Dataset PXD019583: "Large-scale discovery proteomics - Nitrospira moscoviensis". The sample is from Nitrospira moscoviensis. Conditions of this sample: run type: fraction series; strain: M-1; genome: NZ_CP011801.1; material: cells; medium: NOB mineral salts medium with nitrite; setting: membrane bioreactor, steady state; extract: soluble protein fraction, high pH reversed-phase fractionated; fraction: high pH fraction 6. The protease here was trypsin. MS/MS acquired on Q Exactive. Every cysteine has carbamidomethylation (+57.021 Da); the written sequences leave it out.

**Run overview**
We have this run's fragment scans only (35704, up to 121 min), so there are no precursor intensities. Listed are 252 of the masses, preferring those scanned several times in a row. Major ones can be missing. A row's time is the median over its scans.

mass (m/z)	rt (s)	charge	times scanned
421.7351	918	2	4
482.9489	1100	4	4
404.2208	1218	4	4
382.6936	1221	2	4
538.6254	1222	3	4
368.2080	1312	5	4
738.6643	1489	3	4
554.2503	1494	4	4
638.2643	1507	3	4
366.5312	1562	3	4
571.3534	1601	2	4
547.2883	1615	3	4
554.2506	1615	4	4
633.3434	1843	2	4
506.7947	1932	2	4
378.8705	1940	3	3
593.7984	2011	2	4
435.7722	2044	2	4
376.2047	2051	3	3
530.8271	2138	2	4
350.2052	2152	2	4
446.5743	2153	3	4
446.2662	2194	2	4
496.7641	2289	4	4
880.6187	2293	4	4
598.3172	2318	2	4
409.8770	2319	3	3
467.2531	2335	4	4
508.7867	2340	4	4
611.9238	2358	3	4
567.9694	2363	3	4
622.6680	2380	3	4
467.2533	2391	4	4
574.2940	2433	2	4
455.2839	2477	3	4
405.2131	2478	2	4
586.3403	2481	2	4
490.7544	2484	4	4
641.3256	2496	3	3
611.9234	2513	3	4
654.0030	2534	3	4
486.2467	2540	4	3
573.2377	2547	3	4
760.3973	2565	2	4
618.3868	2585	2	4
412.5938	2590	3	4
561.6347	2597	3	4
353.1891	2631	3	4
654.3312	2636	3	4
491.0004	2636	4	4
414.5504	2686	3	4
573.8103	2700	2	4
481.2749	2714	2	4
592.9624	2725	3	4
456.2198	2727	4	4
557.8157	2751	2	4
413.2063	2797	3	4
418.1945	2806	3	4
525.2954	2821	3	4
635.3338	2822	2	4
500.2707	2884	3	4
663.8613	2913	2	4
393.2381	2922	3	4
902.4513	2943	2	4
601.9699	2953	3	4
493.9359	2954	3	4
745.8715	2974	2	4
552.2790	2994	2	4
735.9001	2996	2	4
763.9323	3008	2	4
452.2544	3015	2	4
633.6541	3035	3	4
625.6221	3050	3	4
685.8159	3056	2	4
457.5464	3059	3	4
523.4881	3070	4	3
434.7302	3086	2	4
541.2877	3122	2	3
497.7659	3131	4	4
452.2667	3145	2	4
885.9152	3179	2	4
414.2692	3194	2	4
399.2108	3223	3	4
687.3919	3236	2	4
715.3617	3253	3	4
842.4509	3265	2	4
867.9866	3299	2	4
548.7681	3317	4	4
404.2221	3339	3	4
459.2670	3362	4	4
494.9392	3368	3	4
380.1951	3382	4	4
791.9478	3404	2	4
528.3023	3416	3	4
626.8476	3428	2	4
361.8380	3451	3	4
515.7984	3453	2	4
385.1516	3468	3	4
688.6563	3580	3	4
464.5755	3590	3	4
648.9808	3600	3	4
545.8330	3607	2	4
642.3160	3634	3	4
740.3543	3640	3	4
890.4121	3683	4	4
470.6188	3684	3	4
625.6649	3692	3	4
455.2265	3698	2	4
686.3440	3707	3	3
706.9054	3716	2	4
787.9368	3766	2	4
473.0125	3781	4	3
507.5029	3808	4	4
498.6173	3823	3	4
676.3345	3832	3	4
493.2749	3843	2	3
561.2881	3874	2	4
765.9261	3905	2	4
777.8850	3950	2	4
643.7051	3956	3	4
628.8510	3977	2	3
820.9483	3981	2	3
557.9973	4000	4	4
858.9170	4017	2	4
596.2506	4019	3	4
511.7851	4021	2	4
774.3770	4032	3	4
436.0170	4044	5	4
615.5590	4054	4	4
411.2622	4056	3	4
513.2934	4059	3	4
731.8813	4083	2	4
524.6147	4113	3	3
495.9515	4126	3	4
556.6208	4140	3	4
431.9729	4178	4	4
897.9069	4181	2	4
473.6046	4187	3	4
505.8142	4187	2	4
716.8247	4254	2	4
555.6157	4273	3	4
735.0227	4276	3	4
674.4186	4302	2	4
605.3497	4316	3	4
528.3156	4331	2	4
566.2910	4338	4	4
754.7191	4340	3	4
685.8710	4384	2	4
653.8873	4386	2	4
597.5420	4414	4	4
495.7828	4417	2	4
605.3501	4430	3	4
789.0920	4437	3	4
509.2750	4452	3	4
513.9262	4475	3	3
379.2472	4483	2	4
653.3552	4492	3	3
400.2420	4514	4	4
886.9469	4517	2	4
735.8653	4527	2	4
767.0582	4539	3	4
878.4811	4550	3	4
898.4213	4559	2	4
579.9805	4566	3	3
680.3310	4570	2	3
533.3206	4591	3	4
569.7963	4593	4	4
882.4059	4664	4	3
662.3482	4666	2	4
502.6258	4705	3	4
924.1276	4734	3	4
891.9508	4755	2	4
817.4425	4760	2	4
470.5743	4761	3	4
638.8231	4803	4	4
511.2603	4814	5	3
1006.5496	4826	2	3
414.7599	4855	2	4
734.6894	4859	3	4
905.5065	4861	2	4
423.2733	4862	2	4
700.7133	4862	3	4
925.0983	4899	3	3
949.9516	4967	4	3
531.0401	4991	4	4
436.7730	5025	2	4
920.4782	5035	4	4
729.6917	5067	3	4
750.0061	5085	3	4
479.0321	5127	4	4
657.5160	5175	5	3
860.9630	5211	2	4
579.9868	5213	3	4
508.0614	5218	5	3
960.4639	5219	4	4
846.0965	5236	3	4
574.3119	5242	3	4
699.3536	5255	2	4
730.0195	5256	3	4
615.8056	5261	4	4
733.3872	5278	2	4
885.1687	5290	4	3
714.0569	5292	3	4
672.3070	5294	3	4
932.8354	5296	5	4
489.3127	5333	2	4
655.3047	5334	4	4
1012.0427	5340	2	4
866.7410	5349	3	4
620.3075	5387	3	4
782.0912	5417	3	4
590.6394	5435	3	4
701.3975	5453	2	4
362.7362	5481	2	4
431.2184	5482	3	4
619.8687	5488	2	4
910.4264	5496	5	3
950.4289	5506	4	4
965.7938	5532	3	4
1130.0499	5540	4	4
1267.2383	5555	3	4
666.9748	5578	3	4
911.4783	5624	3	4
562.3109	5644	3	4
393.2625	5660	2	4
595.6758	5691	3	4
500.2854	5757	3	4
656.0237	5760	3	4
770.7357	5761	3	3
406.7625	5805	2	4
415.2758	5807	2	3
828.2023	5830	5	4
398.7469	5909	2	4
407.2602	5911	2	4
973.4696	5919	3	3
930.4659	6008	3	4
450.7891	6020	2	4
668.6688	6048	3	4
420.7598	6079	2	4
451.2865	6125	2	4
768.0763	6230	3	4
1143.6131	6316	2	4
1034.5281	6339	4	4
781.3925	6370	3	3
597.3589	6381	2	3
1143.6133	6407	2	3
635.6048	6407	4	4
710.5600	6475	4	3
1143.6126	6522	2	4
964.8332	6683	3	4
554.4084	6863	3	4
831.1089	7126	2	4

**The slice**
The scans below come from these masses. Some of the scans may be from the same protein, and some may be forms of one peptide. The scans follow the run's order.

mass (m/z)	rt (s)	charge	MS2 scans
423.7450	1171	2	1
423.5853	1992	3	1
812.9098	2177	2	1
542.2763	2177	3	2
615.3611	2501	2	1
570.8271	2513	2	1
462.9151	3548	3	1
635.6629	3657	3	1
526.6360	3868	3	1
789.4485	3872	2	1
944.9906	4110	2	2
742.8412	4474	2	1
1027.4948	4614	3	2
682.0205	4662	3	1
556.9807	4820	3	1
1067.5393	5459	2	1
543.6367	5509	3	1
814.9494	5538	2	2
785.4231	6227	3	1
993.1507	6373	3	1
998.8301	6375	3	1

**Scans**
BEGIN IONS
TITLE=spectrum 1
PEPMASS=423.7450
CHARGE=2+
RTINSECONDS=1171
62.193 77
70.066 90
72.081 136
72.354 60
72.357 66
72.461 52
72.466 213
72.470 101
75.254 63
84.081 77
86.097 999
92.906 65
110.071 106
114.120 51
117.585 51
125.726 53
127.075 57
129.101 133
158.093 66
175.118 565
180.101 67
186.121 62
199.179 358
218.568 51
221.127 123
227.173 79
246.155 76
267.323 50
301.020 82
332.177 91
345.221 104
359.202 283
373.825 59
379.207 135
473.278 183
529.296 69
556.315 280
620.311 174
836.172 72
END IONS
Peak identities: y1+ +R = 175.118, y2+ +A = 246.155, y3+ +V = 345.221, y4+ +Q = 473.278, y5+ +M(+15.99) = 620.311, b2+ +LL = 227.173, y1-NH3+ = 158.093, y5-CH4SO+ = 556.315, a2+ = 199.179, imm(V) = 72.081, imm(L/I) = 86.097
Plausible peptides: {"LLM(+15.99)QVAR": "high, 99%"}
Protein: NAD-dependent aldehyde dehydrogenase (NITMOv2_4299, A0A0K2GIB6)

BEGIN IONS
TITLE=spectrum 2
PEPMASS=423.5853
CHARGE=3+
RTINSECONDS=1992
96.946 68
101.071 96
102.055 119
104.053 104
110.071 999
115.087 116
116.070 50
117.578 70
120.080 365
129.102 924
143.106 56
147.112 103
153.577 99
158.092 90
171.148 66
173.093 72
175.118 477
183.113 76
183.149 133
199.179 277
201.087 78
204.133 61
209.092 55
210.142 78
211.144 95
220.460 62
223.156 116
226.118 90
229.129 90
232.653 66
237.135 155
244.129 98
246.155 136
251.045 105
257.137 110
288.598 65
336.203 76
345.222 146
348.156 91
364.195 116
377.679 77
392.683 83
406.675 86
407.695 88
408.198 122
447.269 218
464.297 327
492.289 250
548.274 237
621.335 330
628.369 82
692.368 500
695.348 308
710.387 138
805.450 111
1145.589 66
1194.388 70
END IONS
Peak identities: y1+ +R = 175.118, y2+ +A = 246.155, y3+ +V = 345.222, y4+ +F = 492.289, y5+ +E = 621.335, y6+ +A = 692.368, y7+ +I = 805.450, b4+ = 464.297, b4++ = 232.653, y1-NH3+ = 158.092, y2-NH3+ = 229.129, b2-NH3+ = 211.144, b4-NH3+ = 447.269, int(AE-CO) = 173.093, int(AE) = 201.087, int(VH) = 237.135, int(VVH) = 336.203, int(AEF) = 348.156, imm(E) = 102.055, imm(H) = 110.071, imm(F) = 120.080
Plausible peptides: {"KVVHIAEFVAR": "high, 99%"}
Protein: D-lactate dehydrogenase (cytochrome) (NITMOv2_1866, A0A0K2GBE0)

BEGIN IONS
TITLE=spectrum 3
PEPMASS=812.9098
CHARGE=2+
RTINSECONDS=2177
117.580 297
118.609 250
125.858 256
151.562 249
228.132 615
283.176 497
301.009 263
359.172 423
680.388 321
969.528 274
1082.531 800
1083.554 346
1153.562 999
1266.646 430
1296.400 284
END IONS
Peak identities: y10+ = 1082.531, y11+ +A = 1153.562, y12+ +L = 1266.646, b3+ +LGG = 228.132, b4+ +M = 359.172
Plausible peptides: {"LGGMLANNSSGPHTLR": "fairly high, 90%"}
Protein: D-lactate dehydrogenase (cytochrome) (NITMOv2_1866, A0A0K2GBE0)

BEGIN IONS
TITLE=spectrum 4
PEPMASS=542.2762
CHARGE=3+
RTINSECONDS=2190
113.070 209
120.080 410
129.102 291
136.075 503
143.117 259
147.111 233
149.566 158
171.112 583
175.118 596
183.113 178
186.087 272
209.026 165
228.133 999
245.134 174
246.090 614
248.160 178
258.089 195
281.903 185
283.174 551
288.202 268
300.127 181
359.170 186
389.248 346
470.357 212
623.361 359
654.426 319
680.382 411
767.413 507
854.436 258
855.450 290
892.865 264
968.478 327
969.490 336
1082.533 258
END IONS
The same neutral mass as scan 3, in a different charge state and at about the same time. The peaks in common include that scan's b3+, b4+ and y10+.
Peak identities: y1+ +R = 175.118, y2+ +L = 288.202, y3+ +T = 389.248, y5+ +PH = 623.361, y6+ +G = 680.382, y7+ +S = 767.413, y8+ +S = 854.436, y9+ +N = 968.478, y10+ +N = 1082.533, b2+ +LG = 171.112, b3+ +G = 228.133, b4+ +M = 359.170, a2+ = 143.117, int(AN) = 186.087, int(GGM) = 246.090, int(ANN) = 300.127
Plausible peptides: {"LGGMLANNSSGPHTLR": "high, 99%"}
Protein: D-lactate dehydrogenase (cytochrome) (NITMOv2_1866, A0A0K2GBE0)

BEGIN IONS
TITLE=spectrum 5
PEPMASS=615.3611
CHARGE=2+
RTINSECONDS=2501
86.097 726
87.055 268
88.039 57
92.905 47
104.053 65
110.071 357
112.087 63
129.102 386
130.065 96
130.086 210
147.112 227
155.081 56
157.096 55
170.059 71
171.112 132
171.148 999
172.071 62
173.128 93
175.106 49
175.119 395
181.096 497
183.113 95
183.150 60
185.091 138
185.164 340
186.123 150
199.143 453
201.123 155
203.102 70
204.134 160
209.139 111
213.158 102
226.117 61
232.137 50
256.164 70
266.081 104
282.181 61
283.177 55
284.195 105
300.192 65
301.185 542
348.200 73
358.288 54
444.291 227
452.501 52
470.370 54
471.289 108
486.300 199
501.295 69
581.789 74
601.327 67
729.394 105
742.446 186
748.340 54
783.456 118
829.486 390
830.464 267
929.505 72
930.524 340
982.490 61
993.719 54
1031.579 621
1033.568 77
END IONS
Peak identities: y1+ +R = 175.119, y4+ +GLV = 444.291, y7+ +QGI = 742.446, y8+ +S = 829.486, y9+ +T = 930.524, y10+ +T = 1031.579, b2+ +VV = 199.143, b3+ +T = 300.192, b3-H2O+ = 282.181, a2+ = 171.148, int(IGL) = 284.195, imm(L/I) = 86.097, imm(R-NH3) = 112.087
Plausible peptides: {"VVTTSQGIGLVR": "high, 99%"}
Protein: Putative Manganese transport system, periplasmic binding component (NITMOv2_0310, A0A0K2G717)

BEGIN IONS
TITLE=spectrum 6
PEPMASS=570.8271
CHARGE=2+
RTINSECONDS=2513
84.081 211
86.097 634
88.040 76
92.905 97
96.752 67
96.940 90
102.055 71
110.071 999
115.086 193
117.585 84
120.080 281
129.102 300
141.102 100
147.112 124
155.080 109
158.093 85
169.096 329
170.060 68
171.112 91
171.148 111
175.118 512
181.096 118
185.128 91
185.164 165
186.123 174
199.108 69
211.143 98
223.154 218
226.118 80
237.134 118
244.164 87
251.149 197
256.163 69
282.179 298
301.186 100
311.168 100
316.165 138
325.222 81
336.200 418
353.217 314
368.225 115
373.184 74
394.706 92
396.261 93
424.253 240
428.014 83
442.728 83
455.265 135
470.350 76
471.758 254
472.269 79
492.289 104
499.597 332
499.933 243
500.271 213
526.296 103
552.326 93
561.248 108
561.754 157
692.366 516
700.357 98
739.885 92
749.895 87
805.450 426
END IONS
Against scan 2, this peptide measures about 128.09 Da lighter. Shared peaks include scan 2's y1+, y4+, y6+ and y7+. Moved by the same mass: scan 2's b4+ to 336.200 (b3+ here).
Peak identities: y1+ +R = 175.118, y4+ +FVA = 492.289, y5++ +E = 311.168, y6+ +A = 692.366, y7+ +I = 805.450, y8++ +H = 471.758, b3+ +VVH = 336.200, y1-NH3+ = 158.093, a2+ = 171.148, imm(L/I) = 86.097, imm(E) = 102.055, imm(H) = 110.071, imm(F) = 120.080
Plausible peptides: {"VVHIAEFVAR": "high, 99%"}
Protein: D-lactate dehydrogenase (cytochrome) (NITMOv2_1866, A0A0K2GBE0)

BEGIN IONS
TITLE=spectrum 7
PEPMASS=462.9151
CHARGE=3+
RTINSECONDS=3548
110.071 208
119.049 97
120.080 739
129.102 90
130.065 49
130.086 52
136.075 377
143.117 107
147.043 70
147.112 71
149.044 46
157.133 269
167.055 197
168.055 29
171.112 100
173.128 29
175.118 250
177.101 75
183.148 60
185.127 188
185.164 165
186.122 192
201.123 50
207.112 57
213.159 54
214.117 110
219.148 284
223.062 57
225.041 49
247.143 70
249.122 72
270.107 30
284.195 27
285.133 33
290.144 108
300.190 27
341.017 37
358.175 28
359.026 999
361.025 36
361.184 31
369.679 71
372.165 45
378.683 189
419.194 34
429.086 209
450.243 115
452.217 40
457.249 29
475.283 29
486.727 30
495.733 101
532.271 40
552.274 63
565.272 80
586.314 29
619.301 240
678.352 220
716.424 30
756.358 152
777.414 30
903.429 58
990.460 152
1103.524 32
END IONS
Peak identities: y1+ +R = 175.118, y2+ +D = 290.144, y4+ +LE = 532.271, y5+ +S = 619.301, y6+ +H = 756.358, y6++ = 378.683, y7+ +F = 903.429, y7++ = 452.217, y8+ +S = 990.460, y8++ = 495.733, y9++ +I = 552.274, b2+ +LA = 185.127, b3+ +V = 284.195, y6-H2O++ = 369.679, y8-H2O++ = 486.727, a2+ = 157.133, int(VIS) = 300.190, int(SFH) = 372.165, imm(H) = 110.071, imm(F) = 120.080
Plausible peptides: {"LAVISFHSLEDR": "high, 99%"}
Protein: Ribosomal RNA small subunit methyltransferase H (mraW, A0A0K2G7Z3)

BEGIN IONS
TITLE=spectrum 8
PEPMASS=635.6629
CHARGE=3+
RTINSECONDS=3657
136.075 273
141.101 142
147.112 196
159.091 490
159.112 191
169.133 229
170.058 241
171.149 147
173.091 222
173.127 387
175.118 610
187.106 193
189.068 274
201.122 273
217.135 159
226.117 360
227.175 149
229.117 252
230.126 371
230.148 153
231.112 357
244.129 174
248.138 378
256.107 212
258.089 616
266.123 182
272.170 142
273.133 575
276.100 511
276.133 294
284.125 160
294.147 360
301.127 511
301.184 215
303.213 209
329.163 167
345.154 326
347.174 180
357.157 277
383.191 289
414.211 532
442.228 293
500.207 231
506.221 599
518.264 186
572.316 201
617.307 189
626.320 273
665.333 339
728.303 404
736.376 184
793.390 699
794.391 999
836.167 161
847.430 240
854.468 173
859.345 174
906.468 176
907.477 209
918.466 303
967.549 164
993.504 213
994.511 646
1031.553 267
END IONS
Peak identities: y1+ +K = 147.112, y2+ +M(+15.99) = 294.147, y4+ +PD = 506.221, y7+ +NVK = 847.430, y8+ +A = 918.466, y9+ +L = 1031.553, b2+ +MG = 189.068, b3+ +S = 276.100, y2-CH4SO+ = 230.148, y4-CH4SO+ = 442.228, y8-CH4SO+ = 854.468, y9-CH4SO+ = 967.549, b3-H2O+ = 258.089, b4-H2O+ = 357.157
Plausible peptides: {"MGSVVEATVLANVKPDM(+15.99)K": "fairly high, 90%"}
Protein: NAD-dependent aldehyde dehydrogenase (NITMOv2_4299, A0A0K2GIB6)
Likely interfering peptide: QFSIGAFGTAGGR [z=2] - y1+ = 175.118, b2+ = 276.133, y6+ = 518.264, y7+ = 665.333, y9+ = 793.390, y10+ = 906.468, y11+ = 993.504

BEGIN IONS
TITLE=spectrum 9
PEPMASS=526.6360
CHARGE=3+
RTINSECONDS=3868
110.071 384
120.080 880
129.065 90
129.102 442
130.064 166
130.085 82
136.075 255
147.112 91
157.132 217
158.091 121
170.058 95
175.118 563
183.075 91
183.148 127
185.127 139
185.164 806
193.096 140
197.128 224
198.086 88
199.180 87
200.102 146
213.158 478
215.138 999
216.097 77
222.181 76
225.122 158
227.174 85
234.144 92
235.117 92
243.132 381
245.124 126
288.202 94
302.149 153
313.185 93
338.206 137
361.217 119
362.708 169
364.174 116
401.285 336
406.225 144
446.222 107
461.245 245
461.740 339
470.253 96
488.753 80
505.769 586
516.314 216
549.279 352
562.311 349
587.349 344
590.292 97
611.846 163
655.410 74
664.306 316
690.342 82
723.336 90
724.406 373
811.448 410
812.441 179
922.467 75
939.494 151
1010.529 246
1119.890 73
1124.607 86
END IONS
Peak identities: y1+ +R = 175.118, y2+ +I = 288.202, y3+ +L = 401.285, y4+ +D = 516.314, y5+ +A = 587.349, y6+ +H = 724.406, y6++ = 362.708, y7+ +S = 811.448, y7++ = 406.225, y8+ +Q = 939.494, y8++ = 470.253, y9+ +A = 1010.529, y9++ = 505.769, y10++ +L = 562.311, y11++ +V = 611.846, b2+ +EL = 243.132, y1-NH3+ = 158.091, y8-NH3+ = 922.467, y8-H2O++ = 461.245, y8-NH3++ = 461.740, b2-H2O+ = 225.122, b3-H2O+ = 338.206, a2+ = 215.138, int(LA-CO) = 157.132, int(LA) = 185.127, int(LV-CO) = 185.164, int(QS-H2O) = 198.086, int(LL-CO) = 199.180, int(AQ) = 200.102, int(LV) = 213.158, int(QS) = 216.097, int(LL) = 227.174, int(LAQ) = 313.185, imm(H) = 110.071
Plausible peptides: {"ELLVLAQSHADLIR": "high, 99%"}
Protein: D-lactate dehydrogenase (cytochrome) (NITMOv2_1866, A0A0K2GBE0)

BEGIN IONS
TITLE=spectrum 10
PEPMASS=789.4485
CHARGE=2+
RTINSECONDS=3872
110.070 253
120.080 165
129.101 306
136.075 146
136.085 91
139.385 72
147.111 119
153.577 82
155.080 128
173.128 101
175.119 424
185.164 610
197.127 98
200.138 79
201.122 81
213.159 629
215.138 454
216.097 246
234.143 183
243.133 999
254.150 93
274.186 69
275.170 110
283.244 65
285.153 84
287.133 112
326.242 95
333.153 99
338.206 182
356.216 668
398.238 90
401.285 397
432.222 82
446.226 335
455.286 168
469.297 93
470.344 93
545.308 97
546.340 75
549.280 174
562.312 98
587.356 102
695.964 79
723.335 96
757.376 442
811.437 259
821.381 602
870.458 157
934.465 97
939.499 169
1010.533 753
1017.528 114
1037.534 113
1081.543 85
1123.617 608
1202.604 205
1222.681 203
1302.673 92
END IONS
The same neutral mass as scan 9, in a different charge state and at about the same time. Shared peaks include scan 9's b2+, y1+, y3+, y5+, y7+, y8+, y9+ and y10++.
Peak identities: y1+ +R = 175.119, y3+ +LI = 401.285, y5+ +AD = 587.356, y7+ +SH = 811.437, y8+ +Q = 939.499, y9+ +A = 1010.533, y10+ +L = 1123.617, y10++ = 562.312, y11+ +V = 1222.681, b2+ +EL = 243.133, b3+ +L = 356.216, b4+ +V = 455.286, b3-H2O+ = 338.206, a2+ = 215.138, int(LV-CO) = 185.164, int(LV) = 213.159, int(QS) = 216.097, int(AQS) = 287.133, int(LLV) = 326.242, imm(H) = 110.070
Plausible peptides: {"ELLVLAQSHADLIR": "high, 99%"}
Protein: D-lactate dehydrogenase (cytochrome) (NITMOv2_1866, A0A0K2GBE0)

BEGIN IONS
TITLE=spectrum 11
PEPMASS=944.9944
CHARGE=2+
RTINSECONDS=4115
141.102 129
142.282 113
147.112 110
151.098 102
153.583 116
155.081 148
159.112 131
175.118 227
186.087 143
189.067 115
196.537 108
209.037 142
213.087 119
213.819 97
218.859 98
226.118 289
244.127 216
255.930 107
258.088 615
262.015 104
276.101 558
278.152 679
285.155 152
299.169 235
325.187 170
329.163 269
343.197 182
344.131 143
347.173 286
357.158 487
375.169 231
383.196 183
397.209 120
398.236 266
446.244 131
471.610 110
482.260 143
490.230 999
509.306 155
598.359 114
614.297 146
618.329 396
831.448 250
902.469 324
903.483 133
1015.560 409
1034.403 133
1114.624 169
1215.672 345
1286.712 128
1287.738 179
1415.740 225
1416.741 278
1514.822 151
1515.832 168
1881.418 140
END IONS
Relative to scan 8, the neutral mass is about 15.99 Da lighter. Shared peaks include that scan's b2+, b3+ and y1+. Shifted by that mass: scan 8's y2+ to 278.152, y4+ to 490.230, y7+ to 831.448, y8+ to 902.469, y9+ to 1015.560.
Peak identities: y1+ +K = 147.112, y2+ +M = 278.152, y4+ +PD = 490.230, y5+ +K = 618.329, y7+ +NV = 831.448, y8+ +A = 902.469, y9+ +L = 1015.560, y10+ +V = 1114.624, y11+ +T = 1215.672, y12+ +A = 1286.712, y13+ +E = 1415.740, y14+ +V = 1514.822, b2+ +MG = 189.067, b3+ +S = 276.101, b4+ +V = 375.169, b3-H2O+ = 258.088, b4-H2O+ = 357.158, a4+ = 347.173, int(AN) = 186.087, int(PD) = 213.087, int(GSV-H2O) = 226.118, int(GSV) = 244.127, int(ANV) = 285.155, int(LAN) = 299.169, int(GSVV) = 343.197, int(VLAN) = 398.236, y13+ iso1 = 1416.741, y14+ iso1 = 1515.832
Plausible peptides: {"MGSVVEATVLANVKPDMK": "high, 99%"}
Protein: NAD-dependent aldehyde dehydrogenase (NITMOv2_4299, A0A0K2GIB6)

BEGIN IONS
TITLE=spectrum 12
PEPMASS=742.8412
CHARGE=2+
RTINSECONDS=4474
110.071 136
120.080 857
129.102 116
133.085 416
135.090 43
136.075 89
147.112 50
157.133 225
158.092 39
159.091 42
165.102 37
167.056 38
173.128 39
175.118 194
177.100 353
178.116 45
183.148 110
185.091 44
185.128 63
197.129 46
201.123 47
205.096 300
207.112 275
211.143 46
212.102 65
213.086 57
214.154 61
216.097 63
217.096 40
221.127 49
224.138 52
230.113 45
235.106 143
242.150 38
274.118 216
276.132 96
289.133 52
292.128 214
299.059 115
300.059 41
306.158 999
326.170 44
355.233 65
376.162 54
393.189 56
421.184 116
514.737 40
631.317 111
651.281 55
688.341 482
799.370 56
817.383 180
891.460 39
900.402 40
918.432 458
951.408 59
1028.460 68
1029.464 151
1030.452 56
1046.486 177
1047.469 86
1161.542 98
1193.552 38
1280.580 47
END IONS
Peak identities: y1+ +R = 175.118, y2+ +M = 306.158, y3+ +D = 421.184, y5+ +PL = 631.317, y6+ +G = 688.341, y7+ +E = 817.383, y8+ +T = 918.432, y9+ +Q = 1046.486, y10+ +F = 1193.552, y11+ +S = 1280.580, b2+ +GF = 205.096, b3+ +S = 292.128, b9+ = 951.408, y1-NH3+ = 158.092, y2-NH3+ = 289.133, y7-H2O+ = 799.370, y9-NH3+ = 1029.464, y9-H2O++ = 514.737, b3-H2O+ = 274.118, b10-NH3+ = 1047.469, a2+ = 177.100, int(PL-CO) = 183.148, int(FS-CO) = 207.112, int(PL) = 211.143, int(QT-H2O) = 212.102, int(FS-H2O) = 217.096, int(QT) = 230.113, int(FS) = 235.106, int(FQ) = 276.132, int(PLD) = 326.170, imm(F) = 120.080
Plausible peptides: {"GFSFQTEGPLDMR": "high, 99%"}
Protein: Ribosomal RNA small subunit methyltransferase H (mraW, A0A0K2G7Z3)

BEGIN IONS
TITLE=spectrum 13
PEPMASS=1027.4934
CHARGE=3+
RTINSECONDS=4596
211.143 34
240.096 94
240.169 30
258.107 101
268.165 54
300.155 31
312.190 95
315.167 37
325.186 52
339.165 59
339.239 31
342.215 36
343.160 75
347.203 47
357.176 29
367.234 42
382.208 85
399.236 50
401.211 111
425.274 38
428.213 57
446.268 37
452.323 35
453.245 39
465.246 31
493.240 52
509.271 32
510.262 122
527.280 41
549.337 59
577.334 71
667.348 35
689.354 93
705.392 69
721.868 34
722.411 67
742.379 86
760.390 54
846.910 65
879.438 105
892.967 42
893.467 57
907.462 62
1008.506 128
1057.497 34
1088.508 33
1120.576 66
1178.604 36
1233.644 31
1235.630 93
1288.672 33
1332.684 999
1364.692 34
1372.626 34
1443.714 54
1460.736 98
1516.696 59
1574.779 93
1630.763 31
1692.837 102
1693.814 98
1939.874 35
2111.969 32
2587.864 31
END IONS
Peak identities: y3+ +PER = 401.211, y6+ +NNL = 742.379, y7+ +H = 879.438, y9+ +QL = 1120.576, y10+ +I = 1233.644, y11+ +M = 1364.692, y14+ +PAC = 1692.837, y14++ = 846.910, y16+ +SC = 1939.874, y18+ +AT = 2111.969, b3+ +AVE = 300.155, b4+ +Q = 428.213, b5+ +V = 527.280, b5-H2O+ = 509.271, b5-NH3+ = 510.262
Plausible peptides: {"AVEQVGADVVATSCPACMIQLHNNLPER with an M+1 precursor": "fairly high, 90%"}
Protein: D-lactate dehydrogenase (cytochrome) (NITMOv2_1866, A0A0K2GBE0)

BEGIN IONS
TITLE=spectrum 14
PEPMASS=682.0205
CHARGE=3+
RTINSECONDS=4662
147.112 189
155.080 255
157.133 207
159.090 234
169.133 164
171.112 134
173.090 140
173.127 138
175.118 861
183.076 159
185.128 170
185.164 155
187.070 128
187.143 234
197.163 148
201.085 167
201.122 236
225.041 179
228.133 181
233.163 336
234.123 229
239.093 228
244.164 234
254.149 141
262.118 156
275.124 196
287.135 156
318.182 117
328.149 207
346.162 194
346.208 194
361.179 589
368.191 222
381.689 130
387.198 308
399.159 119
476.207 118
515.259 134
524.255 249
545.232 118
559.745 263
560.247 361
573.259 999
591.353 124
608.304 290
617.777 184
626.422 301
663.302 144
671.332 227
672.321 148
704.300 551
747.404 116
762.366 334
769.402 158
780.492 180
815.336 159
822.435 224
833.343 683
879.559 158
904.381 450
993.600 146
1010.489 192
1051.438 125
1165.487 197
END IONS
Peak identities: y1+ +R = 175.118, y3+ +AD = 361.179, y4+ +D = 476.207, y5+ +P = 573.259, y5++ = 287.135, y6+ +M = 704.300, y7+ +E = 833.343, y8+ +A = 904.381, y9+ +F = 1051.438, y10+ +N = 1165.487, b6+ = 626.422, b8+ +PG = 780.492, b9+ +V = 879.559, b10+ +N = 993.600, y7-H2O+ = 815.336, b3-H2O++ = 169.133, int(PGV) = 254.149, int(PGVN) = 368.191, int(PGVNF) = 515.259
Plausible peptides: {"KILASLPGVNFAEMPDADR": "high, 99%"}
Protein: D-lactate dehydrogenase (cytochrome) (NITMOv2_1866, A0A0K2GBE0)

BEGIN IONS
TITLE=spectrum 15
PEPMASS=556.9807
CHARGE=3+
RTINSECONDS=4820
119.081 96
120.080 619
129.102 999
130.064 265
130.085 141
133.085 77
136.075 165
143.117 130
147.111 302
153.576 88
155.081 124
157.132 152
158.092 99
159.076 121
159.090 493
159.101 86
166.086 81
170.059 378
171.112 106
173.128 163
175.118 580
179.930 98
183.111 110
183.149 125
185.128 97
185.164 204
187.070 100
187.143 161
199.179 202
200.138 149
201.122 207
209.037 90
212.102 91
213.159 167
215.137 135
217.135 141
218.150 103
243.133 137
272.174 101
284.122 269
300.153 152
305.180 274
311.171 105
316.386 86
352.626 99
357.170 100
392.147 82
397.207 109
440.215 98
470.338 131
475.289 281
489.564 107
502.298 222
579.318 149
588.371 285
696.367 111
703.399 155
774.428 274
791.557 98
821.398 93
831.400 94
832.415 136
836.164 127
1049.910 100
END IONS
Peak identities: y1+ +K = 147.111, y2+ +A = 218.150, y3+ +S = 305.180, y5+ +GL = 475.289, y6+ +L = 588.371, y7+ +D = 703.399, y8+ +A = 774.428, b2+ +AK = 200.138, y1-H2O+ = 129.102, y1-NH3+ = 130.085, y2-NH3+ = 201.122, b2-NH3+ = 183.111, b6-NH3+ = 579.318, int(PGE) = 284.122, int(GEI) = 300.153, int(PGEI) = 397.207, int(PGEIWL) = 696.367, imm(W) = 159.090
Plausible peptides: {"AKPGEIWLADLGLSAK": "high, 99%"}
Protein: Type II toxin-antitoxin system PemK/MazF family toxin (NITMOv2_2691, A0A0K2GER0)

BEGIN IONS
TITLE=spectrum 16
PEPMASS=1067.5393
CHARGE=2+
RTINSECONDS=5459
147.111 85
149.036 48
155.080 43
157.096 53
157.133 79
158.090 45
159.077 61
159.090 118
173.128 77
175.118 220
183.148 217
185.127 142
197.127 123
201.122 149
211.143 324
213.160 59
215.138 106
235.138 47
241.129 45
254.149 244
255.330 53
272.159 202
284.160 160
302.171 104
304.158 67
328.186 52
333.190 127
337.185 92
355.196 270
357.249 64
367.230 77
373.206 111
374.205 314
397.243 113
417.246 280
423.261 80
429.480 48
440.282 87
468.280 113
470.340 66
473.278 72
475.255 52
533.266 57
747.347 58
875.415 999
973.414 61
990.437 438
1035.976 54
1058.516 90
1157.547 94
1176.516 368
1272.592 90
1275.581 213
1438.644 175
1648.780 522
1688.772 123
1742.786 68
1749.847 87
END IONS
Peak identities: y1+ +R = 175.118, y2+ +E = 304.158, y3+ +L = 417.246, y6+ +NTD = 747.347, y8+ +GA = 875.415, y9+ +N(+0.98) = 990.437, y10+ +W = 1176.516, y11+ +V = 1275.581, y12+ +Y = 1438.644, y14+ +PI = 1648.780, y15+ +T = 1749.847, b2+ +LA = 185.127, b3+ +S = 272.159, y1-NH3+ = 158.090, y9-NH3+ = 973.414, b3-H2O+ = 254.149, b4-H2O+ = 367.230, b5-H2O+ = 468.280, a2+ = 157.133, precursor-H2O++ = 1058.516, int(AS) = 159.077, int(SL-CO) = 173.128, int(PI-CO) = 183.148, int(LT-H2O) = 197.127, int(SL) = 201.122, int(PI) = 211.143, int(LT) = 215.138, int(SLT-H2O) = 284.160, int(SLT) = 302.171, int(ASLT) = 373.206, int(PIY) = 374.205, int(TPIY) = 475.255, imm(W) = 159.090
Plausible peptides: {"LASLTPIYVWN(+0.98)GANTDLER": "high, 99%"}
Protein: Tll0287-like domain-containing protein (NITMOv2_1038, A0A0K2G9E0)

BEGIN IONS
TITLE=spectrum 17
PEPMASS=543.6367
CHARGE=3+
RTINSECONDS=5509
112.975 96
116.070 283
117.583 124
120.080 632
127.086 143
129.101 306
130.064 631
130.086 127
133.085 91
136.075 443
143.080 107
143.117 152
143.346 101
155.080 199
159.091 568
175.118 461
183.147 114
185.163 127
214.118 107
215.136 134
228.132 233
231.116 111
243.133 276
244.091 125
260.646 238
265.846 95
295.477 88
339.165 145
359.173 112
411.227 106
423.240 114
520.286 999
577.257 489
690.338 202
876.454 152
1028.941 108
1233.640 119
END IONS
Peak identities: y1+ +R = 175.118, y4+ +PTF = 520.286, y4++ = 260.646, y7+ +NEI = 876.454, b2+ +LE = 243.133, a2+ = 215.136, int(VGA) = 228.132, imm(F) = 120.080
Plausible peptides: {"LEVGAVLANEIPTFR": "fairly high, 90%"}
Protein: NAD-dependent aldehyde dehydrogenase (NITMOv2_4299, A0A0K2GIB6)

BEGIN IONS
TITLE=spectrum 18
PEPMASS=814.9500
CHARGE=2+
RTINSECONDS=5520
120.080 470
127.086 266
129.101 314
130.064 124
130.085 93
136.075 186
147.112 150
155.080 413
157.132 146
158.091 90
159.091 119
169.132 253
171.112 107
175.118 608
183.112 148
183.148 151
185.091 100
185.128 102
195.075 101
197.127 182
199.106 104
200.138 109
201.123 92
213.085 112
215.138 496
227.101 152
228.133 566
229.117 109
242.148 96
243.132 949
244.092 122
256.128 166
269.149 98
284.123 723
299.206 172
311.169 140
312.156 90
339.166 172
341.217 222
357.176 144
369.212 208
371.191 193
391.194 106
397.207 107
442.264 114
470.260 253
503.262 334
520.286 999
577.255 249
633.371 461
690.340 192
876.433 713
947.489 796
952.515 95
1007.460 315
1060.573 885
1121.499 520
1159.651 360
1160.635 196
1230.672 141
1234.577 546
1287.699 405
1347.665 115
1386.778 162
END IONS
The same neutral mass as scan 17, in a different charge state and at about the same time. The peaks in common include that scan's b2+, y1+ and y4+.
Peak identities: y1+ +R = 175.118, y4+ +PTF = 520.286, y5+ +I = 633.371, y8+ +ANE = 947.489, y9+ +L = 1060.573, y10+ +V = 1159.651, y11+ +A = 1230.672, y12+ +G = 1287.699, y13+ +V = 1386.778, b2+ +LE = 243.132, b5+ +VGA = 470.260, y1-NH3+ = 158.091, y4-NH3+ = 503.262, a2+ = 215.138, a5+ = 442.264, int(LA-CO) = 157.132, int(AV) = 171.112, int(LA) = 185.128, int(PT) = 199.106, int(EV-CO) = 201.123, int(VGA) = 228.133, int(EV) = 229.117, int(NE) = 244.092, int(NEI-H2O) = 339.166, int(GAVL) = 341.217, int(NEI) = 357.176, imm(F) = 120.080
Plausible peptides: {"LEVGAVLANEIPTFR": "high, 99%"}
Protein: NAD-dependent aldehyde dehydrogenase (NITMOv2_4299, A0A0K2GIB6)

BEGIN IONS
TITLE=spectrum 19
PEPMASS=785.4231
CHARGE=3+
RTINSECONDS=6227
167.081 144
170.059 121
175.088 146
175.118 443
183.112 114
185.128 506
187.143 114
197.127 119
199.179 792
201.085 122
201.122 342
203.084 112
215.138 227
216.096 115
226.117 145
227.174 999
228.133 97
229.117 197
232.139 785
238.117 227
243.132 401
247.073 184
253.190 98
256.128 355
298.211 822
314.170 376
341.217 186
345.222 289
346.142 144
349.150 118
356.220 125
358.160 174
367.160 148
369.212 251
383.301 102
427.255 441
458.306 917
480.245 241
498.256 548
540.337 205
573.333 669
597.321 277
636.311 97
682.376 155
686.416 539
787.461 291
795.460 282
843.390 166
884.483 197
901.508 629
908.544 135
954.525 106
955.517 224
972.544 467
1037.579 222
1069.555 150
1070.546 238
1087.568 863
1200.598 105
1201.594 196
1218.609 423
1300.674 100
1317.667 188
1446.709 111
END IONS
Peak identities: y1+ +R = 175.118, y2+ +G = 232.139, y3+ +I = 345.222, y4+ +L = 458.306, y5+ +D = 573.333, y6+ +L = 686.416, y7+ +T = 787.461, y8+ +N = 901.508, y9+ +A = 972.544, y10+ +D = 1087.568, y11+ +M = 1218.609, y12+ +V = 1317.667, y13+ +E = 1446.709, b2+ +LL = 227.174, b3+ +A = 298.211, b5+ +LE = 540.337, b8+ +PSA = 795.460, b9+ +L = 908.544, b10+ +E = 1037.579, y8-NH3+ = 884.483, y9-H2O+ = 954.525, y9-NH3+ = 955.517, y10-H2O+ = 1069.555, y10-NH3+ = 1070.546, y11-H2O+ = 1200.598, a2+ = 199.179, int(LA) = 185.128, int(TL-CO) = 187.143, int(TL-H2O) = 197.127, int(EV-CO) = 201.122, int(TL) = 215.138, int(NT) = 216.096, int(EV) = 229.117, int(PSA-H2O) = 238.117, int(LE) = 243.132, int(MD) = 247.073, int(PSA) = 256.128, int(ALE) = 314.170, int(VMD) = 346.142, int(PSAL) = 369.212, int(LALE) = 427.255, int(PSALE) = 498.256, int(PSALEV) = 597.321
Plausible peptides: {"LLALEPSALEVMDANTLDLIGR": "high, 99%"}
Protein: D-lactate dehydrogenase (cytochrome) (NITMOv2_1866, A0A0K2GBE0)

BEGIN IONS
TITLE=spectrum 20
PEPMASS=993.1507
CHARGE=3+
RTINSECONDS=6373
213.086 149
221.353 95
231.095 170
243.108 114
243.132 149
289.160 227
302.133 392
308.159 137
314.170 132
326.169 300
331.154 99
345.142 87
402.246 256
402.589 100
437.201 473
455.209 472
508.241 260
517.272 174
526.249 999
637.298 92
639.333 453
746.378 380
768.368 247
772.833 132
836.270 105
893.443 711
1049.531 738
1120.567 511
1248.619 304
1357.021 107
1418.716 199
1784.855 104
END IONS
Peak identities: y2+ +NR = 289.160, y3+ +I = 402.246, y4+ +D = 517.272, y6+ +TQ = 746.378, y7+ +F = 893.443, y9+ +GV = 1049.531, y10+ +A = 1120.567, y11+ +Q = 1248.619, y13+ +GL = 1418.716, b3+ +(-17.03)-QLT = 326.169, b4+ +E = 455.209, b5+ +A = 526.249, b6+ +I = 639.333, b7+ +E = 768.368, b3-H2O+ = 308.159, b4-H2O+ = 437.201, b5-H2O+ = 508.241, int(TE-H2O) = 213.086, int(TE) = 231.095, int(NQ) = 243.108, int(IE) = 243.132, int(TEA) = 302.133, int(EAI) = 314.170, int(TQD) = 345.142
Plausible peptides: {"(-17.03)-QLTEAIEALNQSDYGLQAGVFTQDINR": "high, 99%"}
Protein: NAD-dependent aldehyde dehydrogenase (NITMOv2_4299, A0A0K2GIB6)

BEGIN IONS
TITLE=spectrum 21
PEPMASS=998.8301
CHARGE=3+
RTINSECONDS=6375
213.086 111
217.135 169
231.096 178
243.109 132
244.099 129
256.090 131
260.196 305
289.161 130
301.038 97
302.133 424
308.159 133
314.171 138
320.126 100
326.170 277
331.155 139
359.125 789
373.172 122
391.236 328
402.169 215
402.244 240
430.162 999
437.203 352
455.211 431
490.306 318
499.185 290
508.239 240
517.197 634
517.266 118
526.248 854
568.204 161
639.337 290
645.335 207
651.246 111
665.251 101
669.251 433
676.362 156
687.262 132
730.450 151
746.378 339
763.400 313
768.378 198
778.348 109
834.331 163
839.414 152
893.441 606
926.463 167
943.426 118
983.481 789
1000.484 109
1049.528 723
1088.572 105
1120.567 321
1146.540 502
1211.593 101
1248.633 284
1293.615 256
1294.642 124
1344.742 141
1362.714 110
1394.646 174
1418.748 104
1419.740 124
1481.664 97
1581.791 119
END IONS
Compared with scan 20, this peptide measures about 17.04 Da heavier. Recurring here: scan 20's y2+, y3+, y4+, y6+, y7+, y9+, y10+ and y11+.
Peak identities: y2+ +NR = 289.161, y3+ +I = 402.244, y4+ +D = 517.266, y5+ +Q = 645.335, y6+ +T = 746.378, y7+ +F = 893.441, y9+ +GV = 1049.528, y10+ +A = 1120.567, y11+ +Q = 1248.633, y13+ +GL = 1418.748, y14+ +Y = 1581.791, b3-NH3+ = 326.170, b4-NH3+ = 455.211, b5-NH3+ = 526.248, b6-NH3+ = 639.337, b7-NH3+ = 768.378, b8-NH3+ = 839.414, int(TEA) = 302.133, int(EAI) = 314.171, y13+ iso1 = 1419.740
Plausible peptides: {"QLTEAIEALNQSDYGLQAGVFTQDINR": "fairly high, 90%"}
Protein: NAD-dependent aldehyde dehydrogenase (NITMOv2_4299, A0A0K2GIB6)

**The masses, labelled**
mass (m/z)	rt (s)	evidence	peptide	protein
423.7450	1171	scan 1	LLM(+15.99)QVAR	NAD-dependent aldehyde dehydrogenase (A0A0K2GIB6)
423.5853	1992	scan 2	KVVHIAEFVAR	D-lactate dehydrogenase (cytochrome) (A0A0K2GBE0)
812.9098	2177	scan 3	LGGMLANNSSGPHTLR	D-lactate dehydrogenase (cytochrome) (A0A0K2GBE0)
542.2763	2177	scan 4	LGGMLANNSSGPHTLR	D-lactate dehydrogenase (cytochrome) (A0A0K2GBE0)
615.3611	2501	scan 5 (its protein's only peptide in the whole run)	VVTTSQGIGLVR	Putative Manganese transport system, periplasmic binding component (A0A0K2G717) (rests on one peptide)
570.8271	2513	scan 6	VVHIAEFVAR	D-lactate dehydrogenase (cytochrome) (A0A0K2GBE0)
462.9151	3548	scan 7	LAVISFHSLEDR	mraW
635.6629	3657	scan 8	MGSVVEATVLANVKPDM(+15.99)K	NAD-dependent aldehyde dehydrogenase (A0A0K2GIB6)
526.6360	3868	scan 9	ELLVLAQSHADLIR	D-lactate dehydrogenase (cytochrome) (A0A0K2GBE0)
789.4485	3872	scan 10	ELLVLAQSHADLIR	D-lactate dehydrogenase (cytochrome) (A0A0K2GBE0)
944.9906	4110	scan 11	MGSVVEATVLANVKPDMK	NAD-dependent aldehyde dehydrogenase (A0A0K2GIB6)
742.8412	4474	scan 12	GFSFQTEGPLDMR	mraW
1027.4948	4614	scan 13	AVEQVGADVVATSCPACMIQLHNNLPER with an M+1 precursor	D-lactate dehydrogenase (cytochrome) (A0A0K2GBE0)
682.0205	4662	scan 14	KILASLPGVNFAEMPDADR	D-lactate dehydrogenase (cytochrome) (A0A0K2GBE0)
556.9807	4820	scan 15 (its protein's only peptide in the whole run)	AKPGEIWLADLGLSAK	Type II toxin-antitoxin system PemK/MazF family toxin (A0A0K2GER0) (rests on one peptide)
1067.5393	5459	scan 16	LASLTPIYVWN(+0.98)GANTDLER	Tll0287-like domain-containing protein (A0A0K2G9E0)
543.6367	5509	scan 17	LEVGAVLANEIPTFR	NAD-dependent aldehyde dehydrogenase (A0A0K2GIB6)
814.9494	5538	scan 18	LEVGAVLANEIPTFR	NAD-dependent aldehyde dehydrogenase (A0A0K2GIB6)
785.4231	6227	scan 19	LLALEPSALEVMDANTLDLIGR	D-lactate dehydrogenase (cytochrome) (A0A0K2GBE0)
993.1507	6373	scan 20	(-17.03)-QLTEAIEALNQSDYGLQAGVFTQDINR	NAD-dependent aldehyde dehydrogenase (A0A0K2GIB6)
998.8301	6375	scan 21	QLTEAIEALNQSDYGLQAGVFTQDINR	NAD-dependent aldehyde dehydrogenase (A0A0K2GIB6)

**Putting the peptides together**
- Scans 1, 8, 11, 17, 18, 20 and 21: 4 peptides of NAD-dependent aldehyde dehydrogenase (NITMOv2_4299, A0A0K2GIB6). These scans cover residues 302-308, 354-371, 389-415 and 423-437 of its 480 residues.
- Scans 2, 3, 4, 6, 9, 10, 13, 14 and 19: 7 peptides of D-lactate dehydrogenase (cytochrome) (NITMOv2_1866, A0A0K2GBE0). These scans cover residues 165-180, 225-238, 315-336, 822-832, 868-886 and 912-939 of its 965 residues.
- Scans 7 and 12: 2 peptides of Ribosomal RNA small subunit methyltransferase H (mraW, A0A0K2G7Z3). These scans cover residues 107-119 and 230-241 of its 296 residues.